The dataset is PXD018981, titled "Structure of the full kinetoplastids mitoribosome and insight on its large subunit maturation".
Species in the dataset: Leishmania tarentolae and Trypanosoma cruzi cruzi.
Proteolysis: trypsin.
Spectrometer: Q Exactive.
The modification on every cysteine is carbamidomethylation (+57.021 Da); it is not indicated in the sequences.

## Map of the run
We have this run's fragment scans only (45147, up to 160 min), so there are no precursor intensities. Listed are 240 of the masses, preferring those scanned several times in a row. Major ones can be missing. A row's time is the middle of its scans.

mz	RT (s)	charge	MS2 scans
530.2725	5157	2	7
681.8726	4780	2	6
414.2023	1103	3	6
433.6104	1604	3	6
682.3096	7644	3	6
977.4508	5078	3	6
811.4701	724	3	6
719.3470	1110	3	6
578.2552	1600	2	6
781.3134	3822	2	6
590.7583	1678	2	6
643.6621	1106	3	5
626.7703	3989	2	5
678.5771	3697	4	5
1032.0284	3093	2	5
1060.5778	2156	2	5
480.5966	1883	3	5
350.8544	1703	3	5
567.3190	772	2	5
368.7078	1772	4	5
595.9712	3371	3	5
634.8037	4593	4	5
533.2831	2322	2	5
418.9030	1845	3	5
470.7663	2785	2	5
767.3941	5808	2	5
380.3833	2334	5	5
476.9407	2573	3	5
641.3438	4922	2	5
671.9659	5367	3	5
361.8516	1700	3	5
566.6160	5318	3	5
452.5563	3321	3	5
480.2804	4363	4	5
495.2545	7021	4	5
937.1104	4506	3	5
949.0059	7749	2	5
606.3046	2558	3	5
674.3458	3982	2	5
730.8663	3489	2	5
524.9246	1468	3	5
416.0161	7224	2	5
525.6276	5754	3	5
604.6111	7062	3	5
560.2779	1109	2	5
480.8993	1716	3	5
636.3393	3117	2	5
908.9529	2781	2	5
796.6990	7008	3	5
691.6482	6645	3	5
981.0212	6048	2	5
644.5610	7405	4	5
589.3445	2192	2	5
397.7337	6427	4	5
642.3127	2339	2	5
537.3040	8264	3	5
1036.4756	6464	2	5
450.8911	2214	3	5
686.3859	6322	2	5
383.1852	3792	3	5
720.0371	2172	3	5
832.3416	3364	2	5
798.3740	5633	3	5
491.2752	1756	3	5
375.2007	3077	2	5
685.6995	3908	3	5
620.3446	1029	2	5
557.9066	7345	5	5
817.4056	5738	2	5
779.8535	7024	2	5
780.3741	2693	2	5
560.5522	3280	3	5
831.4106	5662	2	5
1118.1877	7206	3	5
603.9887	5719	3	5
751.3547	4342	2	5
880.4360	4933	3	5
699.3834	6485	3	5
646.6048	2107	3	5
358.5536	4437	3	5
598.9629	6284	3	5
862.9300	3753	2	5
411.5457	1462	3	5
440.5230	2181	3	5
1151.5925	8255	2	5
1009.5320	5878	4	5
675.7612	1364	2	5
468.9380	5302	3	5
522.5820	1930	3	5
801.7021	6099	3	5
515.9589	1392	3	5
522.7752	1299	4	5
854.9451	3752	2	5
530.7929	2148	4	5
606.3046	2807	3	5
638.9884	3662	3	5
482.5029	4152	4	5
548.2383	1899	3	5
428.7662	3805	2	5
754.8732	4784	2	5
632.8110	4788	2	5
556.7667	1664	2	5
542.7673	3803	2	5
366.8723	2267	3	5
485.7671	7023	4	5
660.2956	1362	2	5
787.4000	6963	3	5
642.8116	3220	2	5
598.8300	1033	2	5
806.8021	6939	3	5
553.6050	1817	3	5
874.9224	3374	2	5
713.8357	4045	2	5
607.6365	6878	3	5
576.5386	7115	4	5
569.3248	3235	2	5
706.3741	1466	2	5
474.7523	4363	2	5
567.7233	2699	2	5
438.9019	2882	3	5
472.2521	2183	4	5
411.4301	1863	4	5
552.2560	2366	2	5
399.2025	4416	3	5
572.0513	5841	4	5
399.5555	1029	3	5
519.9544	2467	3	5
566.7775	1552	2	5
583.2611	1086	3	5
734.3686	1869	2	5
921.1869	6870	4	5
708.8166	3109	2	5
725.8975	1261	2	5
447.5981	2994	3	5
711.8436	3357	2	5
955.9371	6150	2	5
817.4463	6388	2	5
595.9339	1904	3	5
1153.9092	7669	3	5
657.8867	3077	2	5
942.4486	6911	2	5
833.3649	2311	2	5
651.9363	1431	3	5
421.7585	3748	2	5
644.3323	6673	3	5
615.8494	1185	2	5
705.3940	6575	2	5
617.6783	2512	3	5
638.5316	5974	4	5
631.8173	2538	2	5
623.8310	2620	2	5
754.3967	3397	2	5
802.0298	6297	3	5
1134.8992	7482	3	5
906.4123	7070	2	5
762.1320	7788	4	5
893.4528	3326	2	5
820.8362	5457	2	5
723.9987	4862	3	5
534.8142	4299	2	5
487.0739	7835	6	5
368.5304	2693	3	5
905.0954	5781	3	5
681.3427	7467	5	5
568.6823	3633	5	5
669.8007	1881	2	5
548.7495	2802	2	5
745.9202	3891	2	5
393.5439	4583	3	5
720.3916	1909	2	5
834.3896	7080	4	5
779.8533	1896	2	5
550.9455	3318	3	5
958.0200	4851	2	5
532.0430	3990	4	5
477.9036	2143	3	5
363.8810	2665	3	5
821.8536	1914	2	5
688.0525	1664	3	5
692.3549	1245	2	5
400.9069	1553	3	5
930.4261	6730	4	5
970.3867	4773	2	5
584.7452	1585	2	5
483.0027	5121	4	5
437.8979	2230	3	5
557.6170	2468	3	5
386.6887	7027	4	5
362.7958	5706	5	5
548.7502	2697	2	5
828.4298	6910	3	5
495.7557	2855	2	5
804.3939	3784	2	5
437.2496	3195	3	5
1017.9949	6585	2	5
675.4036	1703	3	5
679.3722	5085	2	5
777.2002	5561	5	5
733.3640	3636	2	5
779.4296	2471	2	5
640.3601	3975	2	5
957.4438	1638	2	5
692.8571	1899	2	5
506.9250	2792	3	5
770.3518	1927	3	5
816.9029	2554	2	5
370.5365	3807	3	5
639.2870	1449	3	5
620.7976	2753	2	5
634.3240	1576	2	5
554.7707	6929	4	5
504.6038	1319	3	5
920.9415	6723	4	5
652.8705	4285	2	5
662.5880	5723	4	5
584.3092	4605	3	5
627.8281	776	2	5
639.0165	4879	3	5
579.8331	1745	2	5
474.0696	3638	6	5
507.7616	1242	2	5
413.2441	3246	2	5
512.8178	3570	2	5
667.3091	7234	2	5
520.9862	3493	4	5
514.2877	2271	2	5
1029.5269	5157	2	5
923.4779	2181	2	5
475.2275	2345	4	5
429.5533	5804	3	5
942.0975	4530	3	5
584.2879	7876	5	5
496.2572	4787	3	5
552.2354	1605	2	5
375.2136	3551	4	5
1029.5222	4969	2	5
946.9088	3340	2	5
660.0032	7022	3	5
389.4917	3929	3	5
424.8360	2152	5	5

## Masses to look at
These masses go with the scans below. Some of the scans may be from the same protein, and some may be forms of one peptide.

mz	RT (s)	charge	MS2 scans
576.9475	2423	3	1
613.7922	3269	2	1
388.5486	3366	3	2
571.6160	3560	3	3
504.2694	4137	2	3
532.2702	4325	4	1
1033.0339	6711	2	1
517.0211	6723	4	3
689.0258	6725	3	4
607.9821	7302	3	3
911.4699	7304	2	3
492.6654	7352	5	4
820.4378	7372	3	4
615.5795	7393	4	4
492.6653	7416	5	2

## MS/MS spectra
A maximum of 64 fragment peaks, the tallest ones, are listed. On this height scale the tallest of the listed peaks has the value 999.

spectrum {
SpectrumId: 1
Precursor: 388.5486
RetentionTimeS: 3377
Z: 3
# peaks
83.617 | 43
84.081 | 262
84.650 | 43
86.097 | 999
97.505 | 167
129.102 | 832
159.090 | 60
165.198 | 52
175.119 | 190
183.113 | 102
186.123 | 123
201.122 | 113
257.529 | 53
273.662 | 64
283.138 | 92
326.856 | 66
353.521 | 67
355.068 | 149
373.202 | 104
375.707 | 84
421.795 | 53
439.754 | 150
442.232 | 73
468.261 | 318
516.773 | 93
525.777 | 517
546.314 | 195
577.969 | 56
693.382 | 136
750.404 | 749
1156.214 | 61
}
Labelled peaks: [(175.119, "y(1)"), (546.314, "y(4)"), (273.662, "y(4)^2"), (693.382, "y(5)"), (750.404, "y(6)"), (375.707, "y(6)^2"), (439.754, "y(7)^2"), (468.261, "y(8)^2"), (525.777, "y(9)^2"), (516.773, "y(9)-18^2"), (201.122, "a(2)"), (186.123, "int GK"), (84.081, "K-17 immonium"), (86.097, "L/I immonium"), (159.090, "W immonium")]
Proposed peptides:
* LDGKGFGWKR	firm
From: Uncharacterized protein (C3747_211g30, A0A2V2VUA8, Trypanosoma cruzi)

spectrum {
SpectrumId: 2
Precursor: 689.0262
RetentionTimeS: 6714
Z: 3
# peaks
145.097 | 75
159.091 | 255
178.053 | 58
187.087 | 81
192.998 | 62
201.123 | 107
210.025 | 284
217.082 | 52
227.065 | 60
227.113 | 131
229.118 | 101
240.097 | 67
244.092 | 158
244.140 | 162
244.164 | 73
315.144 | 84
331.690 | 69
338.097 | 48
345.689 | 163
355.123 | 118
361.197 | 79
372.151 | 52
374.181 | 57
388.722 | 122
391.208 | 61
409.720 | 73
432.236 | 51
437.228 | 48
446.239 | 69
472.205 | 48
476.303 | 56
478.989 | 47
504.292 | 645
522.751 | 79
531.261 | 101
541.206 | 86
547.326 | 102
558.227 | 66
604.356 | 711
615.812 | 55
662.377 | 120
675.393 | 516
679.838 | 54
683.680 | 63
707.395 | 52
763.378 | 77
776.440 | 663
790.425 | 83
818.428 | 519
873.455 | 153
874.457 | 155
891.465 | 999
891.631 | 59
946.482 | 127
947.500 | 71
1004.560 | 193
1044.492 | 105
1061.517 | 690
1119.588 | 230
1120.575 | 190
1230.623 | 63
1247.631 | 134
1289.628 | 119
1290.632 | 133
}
Labelled peaks: [(244.164, "y(2)"), (547.326, "y(4)"), (604.356, "y(5)"), (675.393, "y(6)"), (776.440, "y(7)"), (388.722, "y(7)^2"), (891.465, "y(8)"), (446.239, "y(8)^2"), (1004.560, "y(9)"), (1119.588, "y(10)"), (1247.631, "y(11)"), (244.140, "b(2)"), (391.208, "b(3)"), (504.292, "b(4)"), (345.689, "b(5)^2"), (818.428, "b(6)"), (409.720, "b(6)^2"), (946.482, "b(7)"), (1061.517, "b(8)"), (531.261, "b(8)^2"), (1289.628, "b(10)"), (873.455, "y(8)-18"), (437.228, "y(8)-18^2"), (1230.623, "y(11)-17"), (615.812, "y(11)-17^2"), (679.838, "y(12)-17^2"), (227.113, "b(2)-17"), (374.181, "b(3)-17"), (1044.492, "b(8)-17"), (522.751, "b(8)-17^2"), (201.123, "int DI-28"), (217.082, "int DT"), (229.118, "int DI"), (244.092, "int QD"), (315.144, "int WQ"), (361.197, "int GFR"), (372.151, "int QQD"), (432.236, "int AGFR"), (472.205, "int QDID"), (558.227, "int WQQD"), (159.091, "W immonium"), (874.457, "y(8)-18 iso1"), (1290.632, "b(10) iso1")]
Proposed peptides:
* SRFLWQQDIDTAGFRPK	firm
From: Uncharacterized protein (C3747_211g30, A0A2V2VUA8, Trypanosoma cruzi)

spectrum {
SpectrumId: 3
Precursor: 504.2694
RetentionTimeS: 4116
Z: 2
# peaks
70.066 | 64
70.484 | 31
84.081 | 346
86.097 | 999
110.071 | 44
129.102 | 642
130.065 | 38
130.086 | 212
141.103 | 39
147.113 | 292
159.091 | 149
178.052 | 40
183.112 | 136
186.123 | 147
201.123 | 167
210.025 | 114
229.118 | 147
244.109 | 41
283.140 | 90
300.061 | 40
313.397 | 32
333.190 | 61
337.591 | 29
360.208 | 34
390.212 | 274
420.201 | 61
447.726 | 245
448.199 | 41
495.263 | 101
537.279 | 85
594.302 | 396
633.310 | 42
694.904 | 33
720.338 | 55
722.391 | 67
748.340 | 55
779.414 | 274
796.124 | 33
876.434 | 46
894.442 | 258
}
Compared with scan 1, the neutral mass is about 156.10 Da lighter. Moved by the same mass, divided by the ion's charge: scan 1's y(4) to 390.212 (y(3) here), y(5) to 537.279 (y(4) here), y(6) to 594.302 (y(5) here), y(9)^2 to 447.726 (y(8)^2 here).
Labelled peaks: [(147.113, "y(1)"), (333.190, "y(2)"), (390.212, "y(3)"), (537.279, "y(4)"), (594.302, "y(5)"), (722.391, "y(6)"), (779.414, "y(7)"), (894.442, "y(8)"), (447.726, "y(8)^2"), (229.118, "b(2)"), (129.102, "y(1)-18"), (130.086, "y(1)-17"), (876.434, "y(8)-18"), (201.123, "a(2)"), (495.263, "precursor-18^2"), (186.123, "int GK"), (244.109, "int GW"), (448.199, "int GFGW"), (84.081, "K-17 immonium"), (86.097, "L/I immonium"), (159.091, "W immonium")]
Proposed peptides:
* LDGKGFGWK	firm
From: Uncharacterized protein (C3747_211g30, A0A2V2VUA8, Trypanosoma cruzi)

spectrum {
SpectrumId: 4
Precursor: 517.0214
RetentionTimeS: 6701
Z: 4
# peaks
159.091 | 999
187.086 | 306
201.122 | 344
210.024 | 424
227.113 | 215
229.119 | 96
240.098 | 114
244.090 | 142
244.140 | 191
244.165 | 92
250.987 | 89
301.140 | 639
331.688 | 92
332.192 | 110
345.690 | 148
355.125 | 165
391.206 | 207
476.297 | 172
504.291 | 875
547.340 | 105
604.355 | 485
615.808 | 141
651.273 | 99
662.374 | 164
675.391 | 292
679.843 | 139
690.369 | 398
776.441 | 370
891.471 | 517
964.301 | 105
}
Same neutral mass as scan 2, at another charge and at about the same time. The peaks in common include that scan's b(4), b(5)^2, y(2), y(4), y(5), y(6), y(7) and y(8).
Labelled peaks: [(244.165, "y(2)"), (547.340, "y(4)"), (604.355, "y(5)"), (675.391, "y(6)"), (776.441, "y(7)"), (891.471, "y(8)"), (244.140, "b(2)"), (391.206, "b(3)"), (504.291, "b(4)"), (690.369, "b(5)"), (345.690, "b(5)^2"), (615.808, "y(11)-17^2"), (679.843, "y(12)-17^2"), (227.113, "b(2)-17"), (476.297, "a(4)"), (662.374, "a(5)"), (201.122, "int DI-28"), (229.119, "int DI"), (244.090, "int QD"), (159.091, "W immonium")]
Proposed peptides:
* SRFLWQQDIDTAGFRPK	firm
From: Uncharacterized protein (C3747_211g30, A0A2V2VUA8, Trypanosoma cruzi)

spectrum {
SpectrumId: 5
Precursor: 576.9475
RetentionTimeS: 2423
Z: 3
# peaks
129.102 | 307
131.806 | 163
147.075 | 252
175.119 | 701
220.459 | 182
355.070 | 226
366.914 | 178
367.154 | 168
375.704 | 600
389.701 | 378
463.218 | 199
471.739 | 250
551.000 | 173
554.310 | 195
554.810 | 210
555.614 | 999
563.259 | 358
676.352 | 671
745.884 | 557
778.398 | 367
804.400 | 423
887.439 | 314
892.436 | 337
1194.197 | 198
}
Labelled peaks: [(175.119, "y(1)"), (563.259, "y(4)"), (804.400, "y(6)"), (778.398, "b(8)"), (389.701, "b(8)^2"), (463.218, "b(9)^2"), (887.439, "y(7)-64"), (147.075, "a(2)"), (555.614, "precursor-64^3")]
Proposed peptides:
* SSGVRGPHM[Oxidation]QLMQER	good
From: Uncharacterized protein (C3747_211g30, A0A2V2VUA8, Trypanosoma cruzi)

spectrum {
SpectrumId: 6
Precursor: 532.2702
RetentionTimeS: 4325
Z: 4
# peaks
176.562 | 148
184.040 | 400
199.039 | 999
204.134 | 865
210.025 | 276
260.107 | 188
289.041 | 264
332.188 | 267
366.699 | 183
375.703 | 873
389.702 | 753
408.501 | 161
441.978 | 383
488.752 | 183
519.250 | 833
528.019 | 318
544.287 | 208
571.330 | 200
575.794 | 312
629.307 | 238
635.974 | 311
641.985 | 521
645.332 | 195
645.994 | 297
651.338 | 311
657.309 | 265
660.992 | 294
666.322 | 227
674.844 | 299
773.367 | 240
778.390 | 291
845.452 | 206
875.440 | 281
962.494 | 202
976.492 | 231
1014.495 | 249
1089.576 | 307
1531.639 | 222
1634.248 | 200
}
Labelled peaks: [(204.134, "y(2)"), (845.452, "y(7)"), (976.492, "y(8)"), (488.752, "y(8)^2"), (1089.576, "y(9)"), (674.844, "y(11)^2"), (651.338, "y(17)^3"), (544.287, "b(6)"), (778.390, "b(8)"), (389.702, "b(8)^2"), (519.250, "b(10)^2"), (575.794, "b(11)^2"), (571.330, "y(5)-17"), (666.322, "y(11)-17^2"), (528.019, "precursor-17^4"), (260.107, "int MQ")]
Proposed peptides:
* SSGVRGPHMQLMQERLDGK	good
From: Uncharacterized protein (C3747_211g30, A0A2V2VUA8, Trypanosoma cruzi)

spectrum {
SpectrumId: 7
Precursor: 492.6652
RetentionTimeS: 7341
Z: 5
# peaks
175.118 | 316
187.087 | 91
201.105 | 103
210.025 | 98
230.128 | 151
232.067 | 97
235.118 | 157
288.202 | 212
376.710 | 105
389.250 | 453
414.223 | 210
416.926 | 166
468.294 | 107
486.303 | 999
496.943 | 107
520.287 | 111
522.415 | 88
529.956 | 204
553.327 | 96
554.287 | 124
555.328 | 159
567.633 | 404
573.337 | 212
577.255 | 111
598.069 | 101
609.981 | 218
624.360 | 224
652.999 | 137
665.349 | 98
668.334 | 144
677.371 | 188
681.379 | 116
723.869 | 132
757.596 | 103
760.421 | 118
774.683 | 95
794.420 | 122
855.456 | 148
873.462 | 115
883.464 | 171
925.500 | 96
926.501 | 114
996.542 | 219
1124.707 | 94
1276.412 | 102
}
Labelled peaks: [(175.118, "y(1)"), (288.202, "y(2)"), (389.250, "y(3)"), (486.303, "y(4)"), (573.337, "y(5)"), (873.462, "y(7)"), (554.287, "y(9)^2"), (668.334, "y(11)^2"), (414.223, "b(3)"), (624.360, "b(5)"), (376.710, "b(6)^2"), (883.464, "b(7)"), (996.542, "b(8)"), (567.633, "b(14)^3"), (468.294, "y(4)-18"), (555.328, "y(5)-18"), (723.869, "y(12)-17^2"), (230.128, "a(2)"), (235.118, "int PH"), (553.327, "int WRPL"), (577.255, "int PMPHN")]
Proposed peptides:
* AWRPLQMLKPMPHNWSPTLR	firm
From: Uncharacterized protein (C3747_211g30, A0A2V2VUA8, Trypanosoma cruzi)

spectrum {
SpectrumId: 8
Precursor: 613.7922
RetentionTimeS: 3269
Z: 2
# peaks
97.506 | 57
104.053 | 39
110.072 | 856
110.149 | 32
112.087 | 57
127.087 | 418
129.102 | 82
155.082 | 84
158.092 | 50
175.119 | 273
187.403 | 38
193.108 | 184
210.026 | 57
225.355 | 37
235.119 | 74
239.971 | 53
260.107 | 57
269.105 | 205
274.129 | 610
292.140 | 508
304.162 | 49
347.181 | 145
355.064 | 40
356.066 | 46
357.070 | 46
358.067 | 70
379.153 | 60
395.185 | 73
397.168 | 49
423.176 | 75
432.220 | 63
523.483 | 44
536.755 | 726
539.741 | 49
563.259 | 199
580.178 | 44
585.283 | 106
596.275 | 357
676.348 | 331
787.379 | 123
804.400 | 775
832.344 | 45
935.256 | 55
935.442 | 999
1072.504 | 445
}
Compared with scan 5, this peptide measures about 502.25 Da lighter. The peaks in common include scan 5's y(1), y(4) and y(6).
Labelled peaks: [(175.119, "y(1)"), (304.162, "y(2)"), (432.220, "y(3)"), (563.259, "y(4)"), (676.348, "y(5)"), (804.400, "y(6)"), (935.442, "y(7)"), (1072.504, "y(8)"), (536.755, "y(8)^2"), (585.283, "y(9)^2"), (155.082, "b(2)"), (292.140, "b(3)"), (423.176, "b(4)"), (158.092, "y(1)-17"), (787.379, "y(6)-17"), (274.129, "b(3)-18"), (127.087, "a(2)"), (395.185, "a(4)"), (235.119, "int PH"), (260.107, "int MQ"), (269.105, "int HM"), (397.168, "int HMQ"), (104.053, "M immonium"), (110.072, "H immonium"), (112.087, "R-17 immonium")]
Proposed peptides:
* GPHMQLMQER	firm
From: Uncharacterized protein (C3747_211g30, A0A2V2VUA8, Trypanosoma cruzi)

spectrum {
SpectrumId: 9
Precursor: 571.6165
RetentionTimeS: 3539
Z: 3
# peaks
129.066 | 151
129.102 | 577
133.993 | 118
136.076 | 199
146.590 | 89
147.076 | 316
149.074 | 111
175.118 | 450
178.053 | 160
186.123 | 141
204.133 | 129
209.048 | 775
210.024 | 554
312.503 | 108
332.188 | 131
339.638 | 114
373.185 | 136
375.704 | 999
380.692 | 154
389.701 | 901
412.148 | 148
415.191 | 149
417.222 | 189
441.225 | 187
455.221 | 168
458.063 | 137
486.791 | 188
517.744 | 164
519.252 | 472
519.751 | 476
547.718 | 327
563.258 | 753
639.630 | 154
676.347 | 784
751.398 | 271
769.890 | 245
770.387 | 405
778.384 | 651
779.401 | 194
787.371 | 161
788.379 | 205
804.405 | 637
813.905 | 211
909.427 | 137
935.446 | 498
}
Against scan 5, the neutral mass is about 15.99 Da lighter. The peaks in common include that scan's b(8), b(8)^2, y(1), y(4) and y(6). Moved by the same mass, divided by the ion's charge: that scan's b(9)^2 to 455.221.
Labelled peaks: [(175.118, "y(1)"), (563.258, "y(4)"), (676.347, "y(5)"), (804.405, "y(6)"), (935.446, "y(7)"), (769.890, "y(13)^2"), (778.384, "b(8)"), (389.701, "b(8)^2"), (909.427, "b(9)"), (455.221, "b(9)^2"), (519.252, "b(10)^2"), (415.191, "y(3)-17"), (787.371, "y(6)-17"), (380.692, "b(8)-18^2"), (147.076, "a(2)"), (519.751, "b(10)^2 iso1"), (770.387, "y(13)^2 iso1")]
Proposed peptides:
* SSGVRGPHMQLMQER	good
From: Uncharacterized protein (C3747_211g30, A0A2V2VUA8, Trypanosoma cruzi)

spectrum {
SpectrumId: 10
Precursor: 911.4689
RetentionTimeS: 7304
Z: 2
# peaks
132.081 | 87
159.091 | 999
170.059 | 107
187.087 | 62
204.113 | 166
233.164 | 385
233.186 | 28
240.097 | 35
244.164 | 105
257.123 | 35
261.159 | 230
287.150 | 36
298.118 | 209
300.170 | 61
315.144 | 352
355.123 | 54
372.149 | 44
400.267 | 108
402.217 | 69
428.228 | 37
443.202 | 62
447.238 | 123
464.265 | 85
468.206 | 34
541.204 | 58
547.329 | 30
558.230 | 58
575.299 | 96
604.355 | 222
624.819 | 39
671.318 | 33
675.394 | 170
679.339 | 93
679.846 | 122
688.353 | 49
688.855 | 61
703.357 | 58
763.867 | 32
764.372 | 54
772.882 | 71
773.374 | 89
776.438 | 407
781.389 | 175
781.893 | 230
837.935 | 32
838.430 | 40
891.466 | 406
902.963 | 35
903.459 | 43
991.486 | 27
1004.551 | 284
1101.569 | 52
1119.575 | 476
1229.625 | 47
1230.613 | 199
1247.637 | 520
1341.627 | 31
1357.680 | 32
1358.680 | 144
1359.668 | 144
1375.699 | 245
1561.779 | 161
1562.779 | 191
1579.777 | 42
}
Compared with scan 4, this peptide measures about 243.13 Da lighter. Recurring here: that scan's y(2), y(4), y(5), y(6), y(7) and y(8). Shifted by that mass: that scan's b(4) to 261.159 (b(2) here), b(5) to 447.238 (b(3) here).
Labelled peaks: [(244.164, "y(2)"), (400.267, "y(3)"), (547.329, "y(4)"), (604.355, "y(5)"), (675.394, "y(6)"), (776.438, "y(7)"), (891.466, "y(8)"), (1004.551, "y(9)"), (1119.575, "y(10)"), (1247.637, "y(11)"), (1375.699, "y(12)"), (688.353, "y(12)^2"), (1561.779, "y(13)"), (781.389, "y(13)^2"), (837.935, "y(14)^2"), (261.159, "b(2)"), (447.238, "b(3)"), (575.299, "b(4)"), (703.357, "b(5)"), (1101.569, "y(10)-18"), (1229.625, "y(11)-18"), (1230.613, "y(11)-17"), (1357.680, "y(12)-18"), (1358.680, "y(12)-17"), (679.339, "y(12)-18^2"), (679.846, "y(12)-17^2"), (772.882, "y(13)-17^2"), (233.164, "a(2)"), (902.963, "precursor-17^2"), (257.123, "int QQ"), (287.150, "int WQ-28"), (300.170, "int LW"), (315.144, "int WQ"), (372.149, "int QQD"), (428.228, "int LWQ"), (443.202, "int WQQ"), (558.230, "int WQQD"), (159.091, "W immonium"), (688.855, "y(12)^2 iso1"), (781.893, "y(13)^2 iso1"), (838.430, "y(14)^2 iso1"), (903.459, "precursor-17^2 iso1"), (1562.779, "y(13) iso1")]
Proposed peptides:
* FLWQQDIDTAGFRPK	firm
From: Uncharacterized protein (C3747_211g30, A0A2V2VUA8, Trypanosoma cruzi)

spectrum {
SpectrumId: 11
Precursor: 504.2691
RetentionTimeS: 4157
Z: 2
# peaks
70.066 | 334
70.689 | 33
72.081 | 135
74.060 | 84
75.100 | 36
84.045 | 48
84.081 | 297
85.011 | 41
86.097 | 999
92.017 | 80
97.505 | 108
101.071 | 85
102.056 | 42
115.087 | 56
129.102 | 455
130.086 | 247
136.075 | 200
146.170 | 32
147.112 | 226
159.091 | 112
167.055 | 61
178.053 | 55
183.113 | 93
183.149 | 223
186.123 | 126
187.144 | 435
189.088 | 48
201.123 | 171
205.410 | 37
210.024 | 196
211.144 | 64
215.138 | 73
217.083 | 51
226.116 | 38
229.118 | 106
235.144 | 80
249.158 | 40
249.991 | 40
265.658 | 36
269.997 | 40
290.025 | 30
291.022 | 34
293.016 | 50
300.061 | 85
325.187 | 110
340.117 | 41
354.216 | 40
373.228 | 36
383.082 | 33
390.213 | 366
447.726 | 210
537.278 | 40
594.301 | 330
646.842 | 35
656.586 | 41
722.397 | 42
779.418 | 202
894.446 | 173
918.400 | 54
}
Same precursor as scan 3. Recurring here: scan 3's y(1), y(3), y(4), y(5), y(6), y(7), y(8) and y(8)^2.
Labelled peaks: [(147.112, "y(1)"), (390.213, "y(3)"), (537.278, "y(4)"), (594.301, "y(5)"), (722.397, "y(6)"), (779.418, "y(7)"), (894.446, "y(8)"), (447.726, "y(8)^2"), (229.118, "b(2)"), (129.102, "y(1)-18"), (130.086, "y(1)-17"), (201.123, "a(2)"), (186.123, "int GK"), (84.081, "K-17 immonium"), (86.097, "L/I immonium"), (159.091, "W immonium")]
Proposed peptides:
* LDGKGFGWK	firm
From: Uncharacterized protein (C3747_211g30, A0A2V2VUA8, Trypanosoma cruzi)

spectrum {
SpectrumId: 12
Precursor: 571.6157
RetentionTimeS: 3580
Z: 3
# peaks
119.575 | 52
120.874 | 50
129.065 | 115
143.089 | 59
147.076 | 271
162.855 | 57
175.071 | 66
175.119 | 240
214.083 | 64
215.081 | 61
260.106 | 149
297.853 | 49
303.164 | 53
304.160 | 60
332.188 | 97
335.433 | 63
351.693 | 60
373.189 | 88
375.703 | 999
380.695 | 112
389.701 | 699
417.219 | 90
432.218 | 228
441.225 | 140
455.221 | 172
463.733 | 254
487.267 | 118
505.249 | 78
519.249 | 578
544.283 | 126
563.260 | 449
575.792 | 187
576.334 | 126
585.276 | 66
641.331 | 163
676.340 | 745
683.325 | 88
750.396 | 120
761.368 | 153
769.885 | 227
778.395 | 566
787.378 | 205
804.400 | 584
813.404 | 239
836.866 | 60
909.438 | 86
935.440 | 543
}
Same precursor as scan 9. Recurring here: that scan's b(9)^2, b(10)^2, y(1), y(4), y(5), y(6), y(7) and y(13)^2.
Labelled peaks: [(175.119, "y(1)"), (304.160, "y(2)"), (432.218, "y(3)"), (563.260, "y(4)"), (676.340, "y(5)"), (804.400, "y(6)"), (935.440, "y(7)"), (585.276, "y(9)^2"), (769.885, "y(13)^2"), (813.404, "y(14)^2"), (175.071, "b(2)"), (487.267, "b(5)"), (544.283, "b(6)"), (641.331, "b(7)"), (778.395, "b(8)"), (389.701, "b(8)^2"), (909.438, "b(9)"), (455.221, "b(9)^2"), (519.249, "b(10)^2"), (575.792, "b(11)^2"), (787.378, "y(6)-17"), (683.325, "y(11)-17^2"), (214.083, "b(3)-18"), (761.368, "b(8)-17"), (380.695, "b(8)-18^2"), (147.076, "a(2)"), (750.396, "a(8)"), (260.106, "int MQ"), (373.189, "int MQL")]
Proposed peptides:
* SSGVRGPHMQLMQER	firm
From: Uncharacterized protein (C3747_211g30, A0A2V2VUA8, Trypanosoma cruzi)

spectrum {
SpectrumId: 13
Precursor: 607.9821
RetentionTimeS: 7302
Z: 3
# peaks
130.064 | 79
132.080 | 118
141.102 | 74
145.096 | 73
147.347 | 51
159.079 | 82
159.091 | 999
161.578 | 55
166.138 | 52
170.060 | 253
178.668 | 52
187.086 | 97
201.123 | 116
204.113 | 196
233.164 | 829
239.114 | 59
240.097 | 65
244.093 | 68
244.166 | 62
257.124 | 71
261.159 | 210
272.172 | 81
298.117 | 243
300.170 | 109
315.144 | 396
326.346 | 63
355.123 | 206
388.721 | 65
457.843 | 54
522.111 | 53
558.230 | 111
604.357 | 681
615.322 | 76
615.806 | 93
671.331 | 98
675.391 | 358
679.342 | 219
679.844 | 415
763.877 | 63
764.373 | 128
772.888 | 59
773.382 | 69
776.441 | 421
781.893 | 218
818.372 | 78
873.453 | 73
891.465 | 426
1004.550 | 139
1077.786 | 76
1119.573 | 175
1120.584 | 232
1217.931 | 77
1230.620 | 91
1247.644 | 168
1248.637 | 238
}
The same neutral mass as scan 10, at another charge and at about the same time. The peaks in common include that scan's y(2), y(5), y(6), y(7), y(8), y(9), y(10) and y(11).
Labelled peaks: [(244.166, "y(2)"), (604.357, "y(5)"), (675.391, "y(6)"), (776.441, "y(7)"), (388.721, "y(7)^2"), (891.465, "y(8)"), (1004.550, "y(9)"), (1119.573, "y(10)"), (1247.644, "y(11)"), (261.159, "b(2)"), (818.372, "b(6)"), (873.453, "y(8)-18"), (1230.620, "y(11)-17"), (615.322, "y(11)-18^2"), (615.806, "y(11)-17^2"), (679.342, "y(12)-18^2"), (679.844, "y(12)-17^2"), (772.888, "y(13)-17^2"), (233.164, "a(2)"), (244.093, "int QD"), (257.124, "int QQ"), (272.172, "int LW-28"), (300.170, "int LW"), (315.144, "int WQ"), (558.230, "int WQQD"), (159.091, "W immonium"), (773.382, "y(13)-17^2 iso1"), (1120.584, "y(10) iso1"), (1248.637, "y(11) iso1")]
Proposed peptides:
* FLWQQDIDTAGFRPK	firm
From: Uncharacterized protein (C3747_211g30, A0A2V2VUA8, Trypanosoma cruzi)

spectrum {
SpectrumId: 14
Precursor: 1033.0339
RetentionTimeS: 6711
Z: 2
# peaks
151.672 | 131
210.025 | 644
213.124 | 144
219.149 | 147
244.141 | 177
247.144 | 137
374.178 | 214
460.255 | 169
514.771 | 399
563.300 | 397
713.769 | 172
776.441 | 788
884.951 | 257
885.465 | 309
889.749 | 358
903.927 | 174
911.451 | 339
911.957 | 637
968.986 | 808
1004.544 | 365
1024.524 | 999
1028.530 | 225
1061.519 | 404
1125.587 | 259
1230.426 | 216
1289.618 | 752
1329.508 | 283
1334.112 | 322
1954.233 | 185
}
Same neutral mass as scan 2, at another charge and at about the same time. The peaks in common include scan 2's b(2), b(8), b(10), y(7) and y(9).
Labelled peaks: [(776.441, "y(7)"), (1004.544, "y(9)"), (244.141, "b(2)"), (1061.519, "b(8)"), (1289.618, "b(10)"), (911.451, "b(15)^2"), (374.178, "b(3)-17"), (1024.524, "precursor-17^2"), (911.957, "b(15)^2 iso1")]
Proposed peptides:
* SRFLWQQDIDTAGFRPK	good
From: Uncharacterized protein (C3747_211g30, A0A2V2VUA8, Trypanosoma cruzi)

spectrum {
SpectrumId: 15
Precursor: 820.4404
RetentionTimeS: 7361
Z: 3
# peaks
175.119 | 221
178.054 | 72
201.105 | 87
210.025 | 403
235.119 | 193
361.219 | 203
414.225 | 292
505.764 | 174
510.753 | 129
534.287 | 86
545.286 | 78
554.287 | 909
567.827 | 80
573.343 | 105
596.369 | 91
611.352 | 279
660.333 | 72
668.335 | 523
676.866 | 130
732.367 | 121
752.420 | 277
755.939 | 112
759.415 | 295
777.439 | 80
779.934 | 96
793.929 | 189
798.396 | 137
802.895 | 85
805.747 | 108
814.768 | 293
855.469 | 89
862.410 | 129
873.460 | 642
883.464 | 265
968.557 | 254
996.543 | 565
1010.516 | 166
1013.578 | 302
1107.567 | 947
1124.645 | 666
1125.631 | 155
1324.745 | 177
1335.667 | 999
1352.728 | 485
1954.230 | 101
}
Same neutral mass as scan 7, in a different charge state and at about the same time. Shared peaks include scan 7's b(3), b(7), b(8), y(1), y(5), y(7), y(9)^2 and y(11)^2.
Labelled peaks: [(175.119, "y(1)"), (573.343, "y(5)"), (759.415, "y(6)"), (873.460, "y(7)"), (1010.516, "y(8)"), (505.764, "y(8)^2"), (1107.567, "y(9)"), (554.287, "y(9)^2"), (1335.667, "y(11)"), (668.335, "y(11)^2"), (414.225, "b(3)"), (752.420, "b(6)"), (883.464, "b(7)"), (996.543, "b(8)"), (1124.645, "b(9)"), (611.352, "b(10)^2"), (1352.728, "b(11)"), (676.866, "b(11)^2"), (793.929, "b(13)^2"), (545.286, "y(9)-18^2"), (855.469, "a(7)"), (968.557, "a(8)"), (1324.745, "a(11)"), (814.768, "precursor-17^3"), (235.119, "int PH")]
Proposed peptides:
* AWRPLQMLKPMPHNWSPTLR	firm
From: Uncharacterized protein (C3747_211g30, A0A2V2VUA8, Trypanosoma cruzi)

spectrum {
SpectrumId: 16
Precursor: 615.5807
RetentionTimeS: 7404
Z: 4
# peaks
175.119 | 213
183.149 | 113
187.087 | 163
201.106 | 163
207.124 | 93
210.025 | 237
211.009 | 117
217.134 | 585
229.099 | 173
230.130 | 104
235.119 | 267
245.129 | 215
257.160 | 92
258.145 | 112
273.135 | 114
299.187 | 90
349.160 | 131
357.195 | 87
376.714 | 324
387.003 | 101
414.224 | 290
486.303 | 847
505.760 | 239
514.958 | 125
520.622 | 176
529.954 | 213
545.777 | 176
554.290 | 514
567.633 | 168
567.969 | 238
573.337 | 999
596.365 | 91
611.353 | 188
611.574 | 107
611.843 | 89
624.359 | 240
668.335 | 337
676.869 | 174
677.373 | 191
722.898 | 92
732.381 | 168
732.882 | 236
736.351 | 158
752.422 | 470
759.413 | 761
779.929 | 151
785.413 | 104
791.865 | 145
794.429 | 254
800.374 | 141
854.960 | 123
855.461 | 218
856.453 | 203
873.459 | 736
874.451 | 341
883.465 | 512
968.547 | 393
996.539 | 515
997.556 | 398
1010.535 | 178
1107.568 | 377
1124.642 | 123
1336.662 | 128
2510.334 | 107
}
Same neutral mass as scan 7, at another charge. The peaks in common include scan 7's b(8), b(14)^3, y(1), y(4), y(5), y(7), y(9)^2 and y(11)^2.
Labelled peaks: [(175.119, "y(1)"), (486.303, "y(4)"), (573.337, "y(5)"), (759.413, "y(6)"), (873.459, "y(7)"), (505.760, "y(8)^2"), (1107.568, "y(9)"), (554.290, "y(9)^2"), (668.335, "y(11)^2"), (732.381, "y(12)^2"), (414.224, "b(3)"), (624.359, "b(5)"), (752.422, "b(6)"), (376.714, "b(6)^2"), (883.465, "b(7)"), (996.539, "b(8)"), (1124.642, "b(9)"), (611.353, "b(10)^2"), (676.869, "b(11)^2"), (567.633, "b(14)^3"), (545.777, "y(9)-17^2"), (779.929, "y(13)-18^2"), (785.413, "b(13)-17^2"), (230.130, "a(2)"), (596.365, "a(5)"), (855.461, "a(7)"), (968.547, "a(8)"), (201.106, "int PM-28"), (207.124, "int PH-28"), (229.099, "int PM"), (235.119, "int PH"), (349.160, "int PHN"), (357.195, "int KPM"), (567.969, "b(14)^3 iso1"), (677.373, "b(11)^2 iso1"), (732.882, "y(12)^2 iso1")]
Proposed peptides:
* AWRPLQMLKPMPHNWSPTLR	firm
From: Uncharacterized protein (C3747_211g30, A0A2V2VUA8, Trypanosoma cruzi)

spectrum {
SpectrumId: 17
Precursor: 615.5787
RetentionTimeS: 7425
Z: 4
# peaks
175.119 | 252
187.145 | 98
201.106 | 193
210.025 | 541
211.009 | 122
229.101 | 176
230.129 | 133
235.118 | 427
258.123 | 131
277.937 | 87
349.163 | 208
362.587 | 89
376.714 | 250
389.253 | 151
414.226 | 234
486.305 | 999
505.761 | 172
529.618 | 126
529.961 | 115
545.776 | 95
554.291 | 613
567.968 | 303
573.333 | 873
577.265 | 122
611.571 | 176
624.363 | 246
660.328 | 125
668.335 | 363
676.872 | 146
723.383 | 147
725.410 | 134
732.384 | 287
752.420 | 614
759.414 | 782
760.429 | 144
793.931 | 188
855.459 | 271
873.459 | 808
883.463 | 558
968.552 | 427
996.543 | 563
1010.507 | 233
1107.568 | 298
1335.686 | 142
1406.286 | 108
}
Same neutral mass as scan 7, at another charge. Recurring here: scan 7's b(8), y(1), y(3), y(4), y(5), y(7), y(9)^2 and y(11)^2.
Labelled peaks: [(175.119, "y(1)"), (389.253, "y(3)"), (486.305, "y(4)"), (573.333, "y(5)"), (759.414, "y(6)"), (873.459, "y(7)"), (1010.507, "y(8)"), (505.761, "y(8)^2"), (1107.568, "y(9)"), (554.291, "y(9)^2"), (1335.686, "y(11)"), (668.335, "y(11)^2"), (732.384, "y(12)^2"), (258.123, "b(2)"), (414.226, "b(3)"), (624.363, "b(5)"), (752.420, "b(6)"), (376.714, "b(6)^2"), (883.463, "b(7)"), (996.543, "b(8)"), (676.872, "b(11)^2"), (725.410, "b(12)^2"), (793.931, "b(13)^2"), (529.618, "b(13)^3"), (855.459, "y(7)-18"), (545.776, "y(9)-17^2"), (723.383, "y(12)-18^2"), (230.129, "a(2)"), (968.552, "a(8)"), (201.106, "int PM-28"), (229.101, "int PM"), (235.118, "int PH"), (349.163, "int PHN")]
Proposed peptides:
* AWRPLQMLKPMPHNWSPTLR	firm
From: Uncharacterized protein (C3747_211g30, A0A2V2VUA8, Trypanosoma cruzi)

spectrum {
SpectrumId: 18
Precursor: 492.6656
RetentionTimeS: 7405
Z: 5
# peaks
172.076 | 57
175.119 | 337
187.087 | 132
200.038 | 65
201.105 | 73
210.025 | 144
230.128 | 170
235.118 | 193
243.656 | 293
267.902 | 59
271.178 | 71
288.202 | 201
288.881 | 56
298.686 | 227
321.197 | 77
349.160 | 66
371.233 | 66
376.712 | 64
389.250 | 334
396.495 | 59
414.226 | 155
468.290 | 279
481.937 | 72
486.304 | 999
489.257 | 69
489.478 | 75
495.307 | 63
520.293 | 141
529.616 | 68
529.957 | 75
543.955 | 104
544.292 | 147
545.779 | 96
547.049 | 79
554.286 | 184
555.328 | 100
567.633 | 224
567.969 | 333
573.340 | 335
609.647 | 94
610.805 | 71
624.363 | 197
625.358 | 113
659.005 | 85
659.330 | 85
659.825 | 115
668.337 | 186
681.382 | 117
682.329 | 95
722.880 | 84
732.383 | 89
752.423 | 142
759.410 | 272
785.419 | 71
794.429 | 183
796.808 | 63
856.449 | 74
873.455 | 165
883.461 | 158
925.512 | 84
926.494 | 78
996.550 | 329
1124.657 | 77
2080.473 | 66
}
Same precursor as scan 7. Shared peaks include scan 7's y(1), y(2), y(3), y(4), y(5), y(7), y(9)^2 and y(11)^2.
Labelled peaks: [(175.119, "y(1)"), (288.202, "y(2)"), (389.250, "y(3)"), (486.304, "y(4)"), (243.656, "y(4)^2"), (573.340, "y(5)"), (759.410, "y(6)"), (873.455, "y(7)"), (554.286, "y(9)^2"), (668.337, "y(11)^2"), (732.383, "y(12)^2"), (414.226, "b(3)"), (624.363, "b(5)"), (752.423, "b(6)"), (376.712, "b(6)^2"), (883.461, "b(7)"), (996.550, "b(8)"), (1124.657, "b(9)"), (529.616, "b(13)^3"), (567.633, "b(14)^3"), (271.178, "y(2)-17"), (371.233, "y(3)-18"), (468.290, "y(4)-18"), (555.328, "y(5)-18"), (545.779, "y(9)-17^2"), (610.805, "y(10)-18^2"), (659.330, "y(11)-18^2"), (659.825, "y(11)-17^2"), (785.419, "b(13)-17^2"), (230.128, "a(2)"), (489.257, "precursor-17^5"), (235.118, "int PH"), (349.160, "int PHN"), (495.307, "int RPLQ"), (567.969, "b(14)^3 iso1")]
Proposed peptides:
* AWRPLQMLKPMPHNWSPTLR	firm
From: Uncharacterized protein (C3747_211g30, A0A2V2VUA8, Trypanosoma cruzi)

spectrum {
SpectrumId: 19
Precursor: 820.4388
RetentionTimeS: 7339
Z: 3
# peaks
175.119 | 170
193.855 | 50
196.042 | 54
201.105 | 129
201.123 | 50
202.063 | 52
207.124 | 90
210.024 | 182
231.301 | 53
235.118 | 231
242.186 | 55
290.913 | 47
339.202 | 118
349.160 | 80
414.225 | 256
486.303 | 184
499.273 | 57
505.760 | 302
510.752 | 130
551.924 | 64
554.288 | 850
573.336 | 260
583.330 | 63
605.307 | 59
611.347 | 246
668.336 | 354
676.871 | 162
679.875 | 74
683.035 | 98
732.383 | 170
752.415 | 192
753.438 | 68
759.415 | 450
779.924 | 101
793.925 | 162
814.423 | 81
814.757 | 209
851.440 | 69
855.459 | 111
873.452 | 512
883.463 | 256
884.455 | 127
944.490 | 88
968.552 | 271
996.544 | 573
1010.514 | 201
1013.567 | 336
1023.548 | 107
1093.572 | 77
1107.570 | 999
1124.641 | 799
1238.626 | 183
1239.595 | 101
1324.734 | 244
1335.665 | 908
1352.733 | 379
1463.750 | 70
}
Same neutral mass as scan 16, in a different charge state. Shared peaks include that scan's y(5), y(6), y(7), y(8)^2, y(9), y(9)^2, y(11)^2 and y(12)^2.
Labelled peaks: [(175.119, "y(1)"), (486.303, "y(4)"), (573.336, "y(5)"), (759.415, "y(6)"), (873.452, "y(7)"), (1010.514, "y(8)"), (505.760, "y(8)^2"), (1107.570, "y(9)"), (554.288, "y(9)^2"), (1335.665, "y(11)"), (668.336, "y(11)^2"), (1463.750, "y(12)"), (732.383, "y(12)^2"), (1023.548, "y(17)^2"), (414.225, "b(3)"), (752.415, "b(6)"), (883.463, "b(7)"), (996.544, "b(8)"), (1124.641, "b(9)"), (611.347, "b(10)^2"), (1352.733, "b(11)"), (676.871, "b(11)^2"), (793.925, "b(13)^2"), (779.924, "y(13)-18^2"), (968.552, "a(8)"), (1324.734, "a(11)"), (814.757, "precursor-17^3"), (207.124, "int PH-28"), (235.118, "int PH"), (242.186, "int LK"), (339.202, "int PLQ"), (349.160, "int PHN"), (583.330, "int PLQML")]
Proposed peptides:
* AWRPLQMLKPMPHNWSPTLR	firm
From: Uncharacterized protein (C3747_211g30, A0A2V2VUA8, Trypanosoma cruzi)

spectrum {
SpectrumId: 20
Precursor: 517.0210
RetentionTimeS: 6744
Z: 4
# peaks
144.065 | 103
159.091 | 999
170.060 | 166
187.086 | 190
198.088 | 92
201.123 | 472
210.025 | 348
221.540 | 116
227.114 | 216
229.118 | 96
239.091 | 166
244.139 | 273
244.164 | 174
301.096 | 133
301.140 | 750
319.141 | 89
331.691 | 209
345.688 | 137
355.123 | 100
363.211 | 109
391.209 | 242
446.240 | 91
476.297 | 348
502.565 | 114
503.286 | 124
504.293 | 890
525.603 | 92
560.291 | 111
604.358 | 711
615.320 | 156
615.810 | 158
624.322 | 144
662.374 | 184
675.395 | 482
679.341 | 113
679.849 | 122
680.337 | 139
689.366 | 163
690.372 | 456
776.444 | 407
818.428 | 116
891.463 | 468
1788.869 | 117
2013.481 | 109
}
The same precursor as scan 4. The peaks in common include scan 4's b(4), b(5), b(5)^2, y(2), y(5), y(6), y(7) and y(8).
Labelled peaks: [(244.164, "y(2)"), (604.358, "y(5)"), (675.395, "y(6)"), (776.444, "y(7)"), (891.463, "y(8)"), (446.240, "y(8)^2"), (560.291, "y(10)^2"), (624.322, "y(11)^2"), (244.139, "b(2)"), (391.209, "b(3)"), (504.293, "b(4)"), (690.372, "b(5)"), (345.688, "b(5)^2"), (818.428, "b(6)"), (615.320, "y(11)-18^2"), (615.810, "y(11)-17^2"), (679.341, "y(12)-18^2"), (679.849, "y(12)-17^2"), (227.114, "b(2)-17"), (363.211, "a(3)"), (476.297, "a(4)"), (662.374, "a(5)"), (201.123, "int DI-28"), (229.118, "int DI"), (159.091, "W immonium")]
Proposed peptides:
* SRFLWQQDIDTAGFRPK	firm
From: Uncharacterized protein (C3747_211g30, A0A2V2VUA8, Trypanosoma cruzi)

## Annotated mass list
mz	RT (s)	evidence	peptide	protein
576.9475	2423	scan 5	SSGVRGPHM[Oxidation]QLMQER	Uncharacterized protein (A0A2V2VUA8)
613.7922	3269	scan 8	GPHMQLMQER	Uncharacterized protein (A0A2V2VUA8)
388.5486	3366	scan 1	LDGKGFGWKR	Uncharacterized protein (A0A2V2VUA8)
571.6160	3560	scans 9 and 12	SSGVRGPHMQLMQER	Uncharacterized protein (A0A2V2VUA8)
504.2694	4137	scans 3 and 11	LDGKGFGWK	Uncharacterized protein (A0A2V2VUA8)
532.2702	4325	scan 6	SSGVRGPHMQLMQERLDGK	Uncharacterized protein (A0A2V2VUA8)
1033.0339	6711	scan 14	SRFLWQQDIDTAGFRPK	Uncharacterized protein (A0A2V2VUA8)
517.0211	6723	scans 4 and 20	SRFLWQQDIDTAGFRPK	Uncharacterized protein (A0A2V2VUA8)
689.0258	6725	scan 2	SRFLWQQDIDTAGFRPK	Uncharacterized protein (A0A2V2VUA8)
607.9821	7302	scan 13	FLWQQDIDTAGFRPK	Uncharacterized protein (A0A2V2VUA8)
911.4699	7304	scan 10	FLWQQDIDTAGFRPK	Uncharacterized protein (A0A2V2VUA8)
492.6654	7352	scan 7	AWRPLQMLKPMPHNWSPTLR	Uncharacterized protein (A0A2V2VUA8)
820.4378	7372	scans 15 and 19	AWRPLQMLKPMPHNWSPTLR	Uncharacterized protein (A0A2V2VUA8)
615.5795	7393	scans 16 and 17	AWRPLQMLKPMPHNWSPTLR	Uncharacterized protein (A0A2V2VUA8)
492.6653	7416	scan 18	AWRPLQMLKPMPHNWSPTLR	Uncharacterized protein (A0A2V2VUA8)

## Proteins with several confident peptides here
- Scans 1, 2, 3, 4, 5, 6, 7, 8, 9, 10, 11, 12, 13, 14, 15, 16, 17, 18, 19 and 20: 8 peptides of Uncharacterized protein (C3747_211g30, A0A2V2VUA8, Trypanosoma cruzi). These scans cover residues 180-224 and 226-242 of its 245 residues.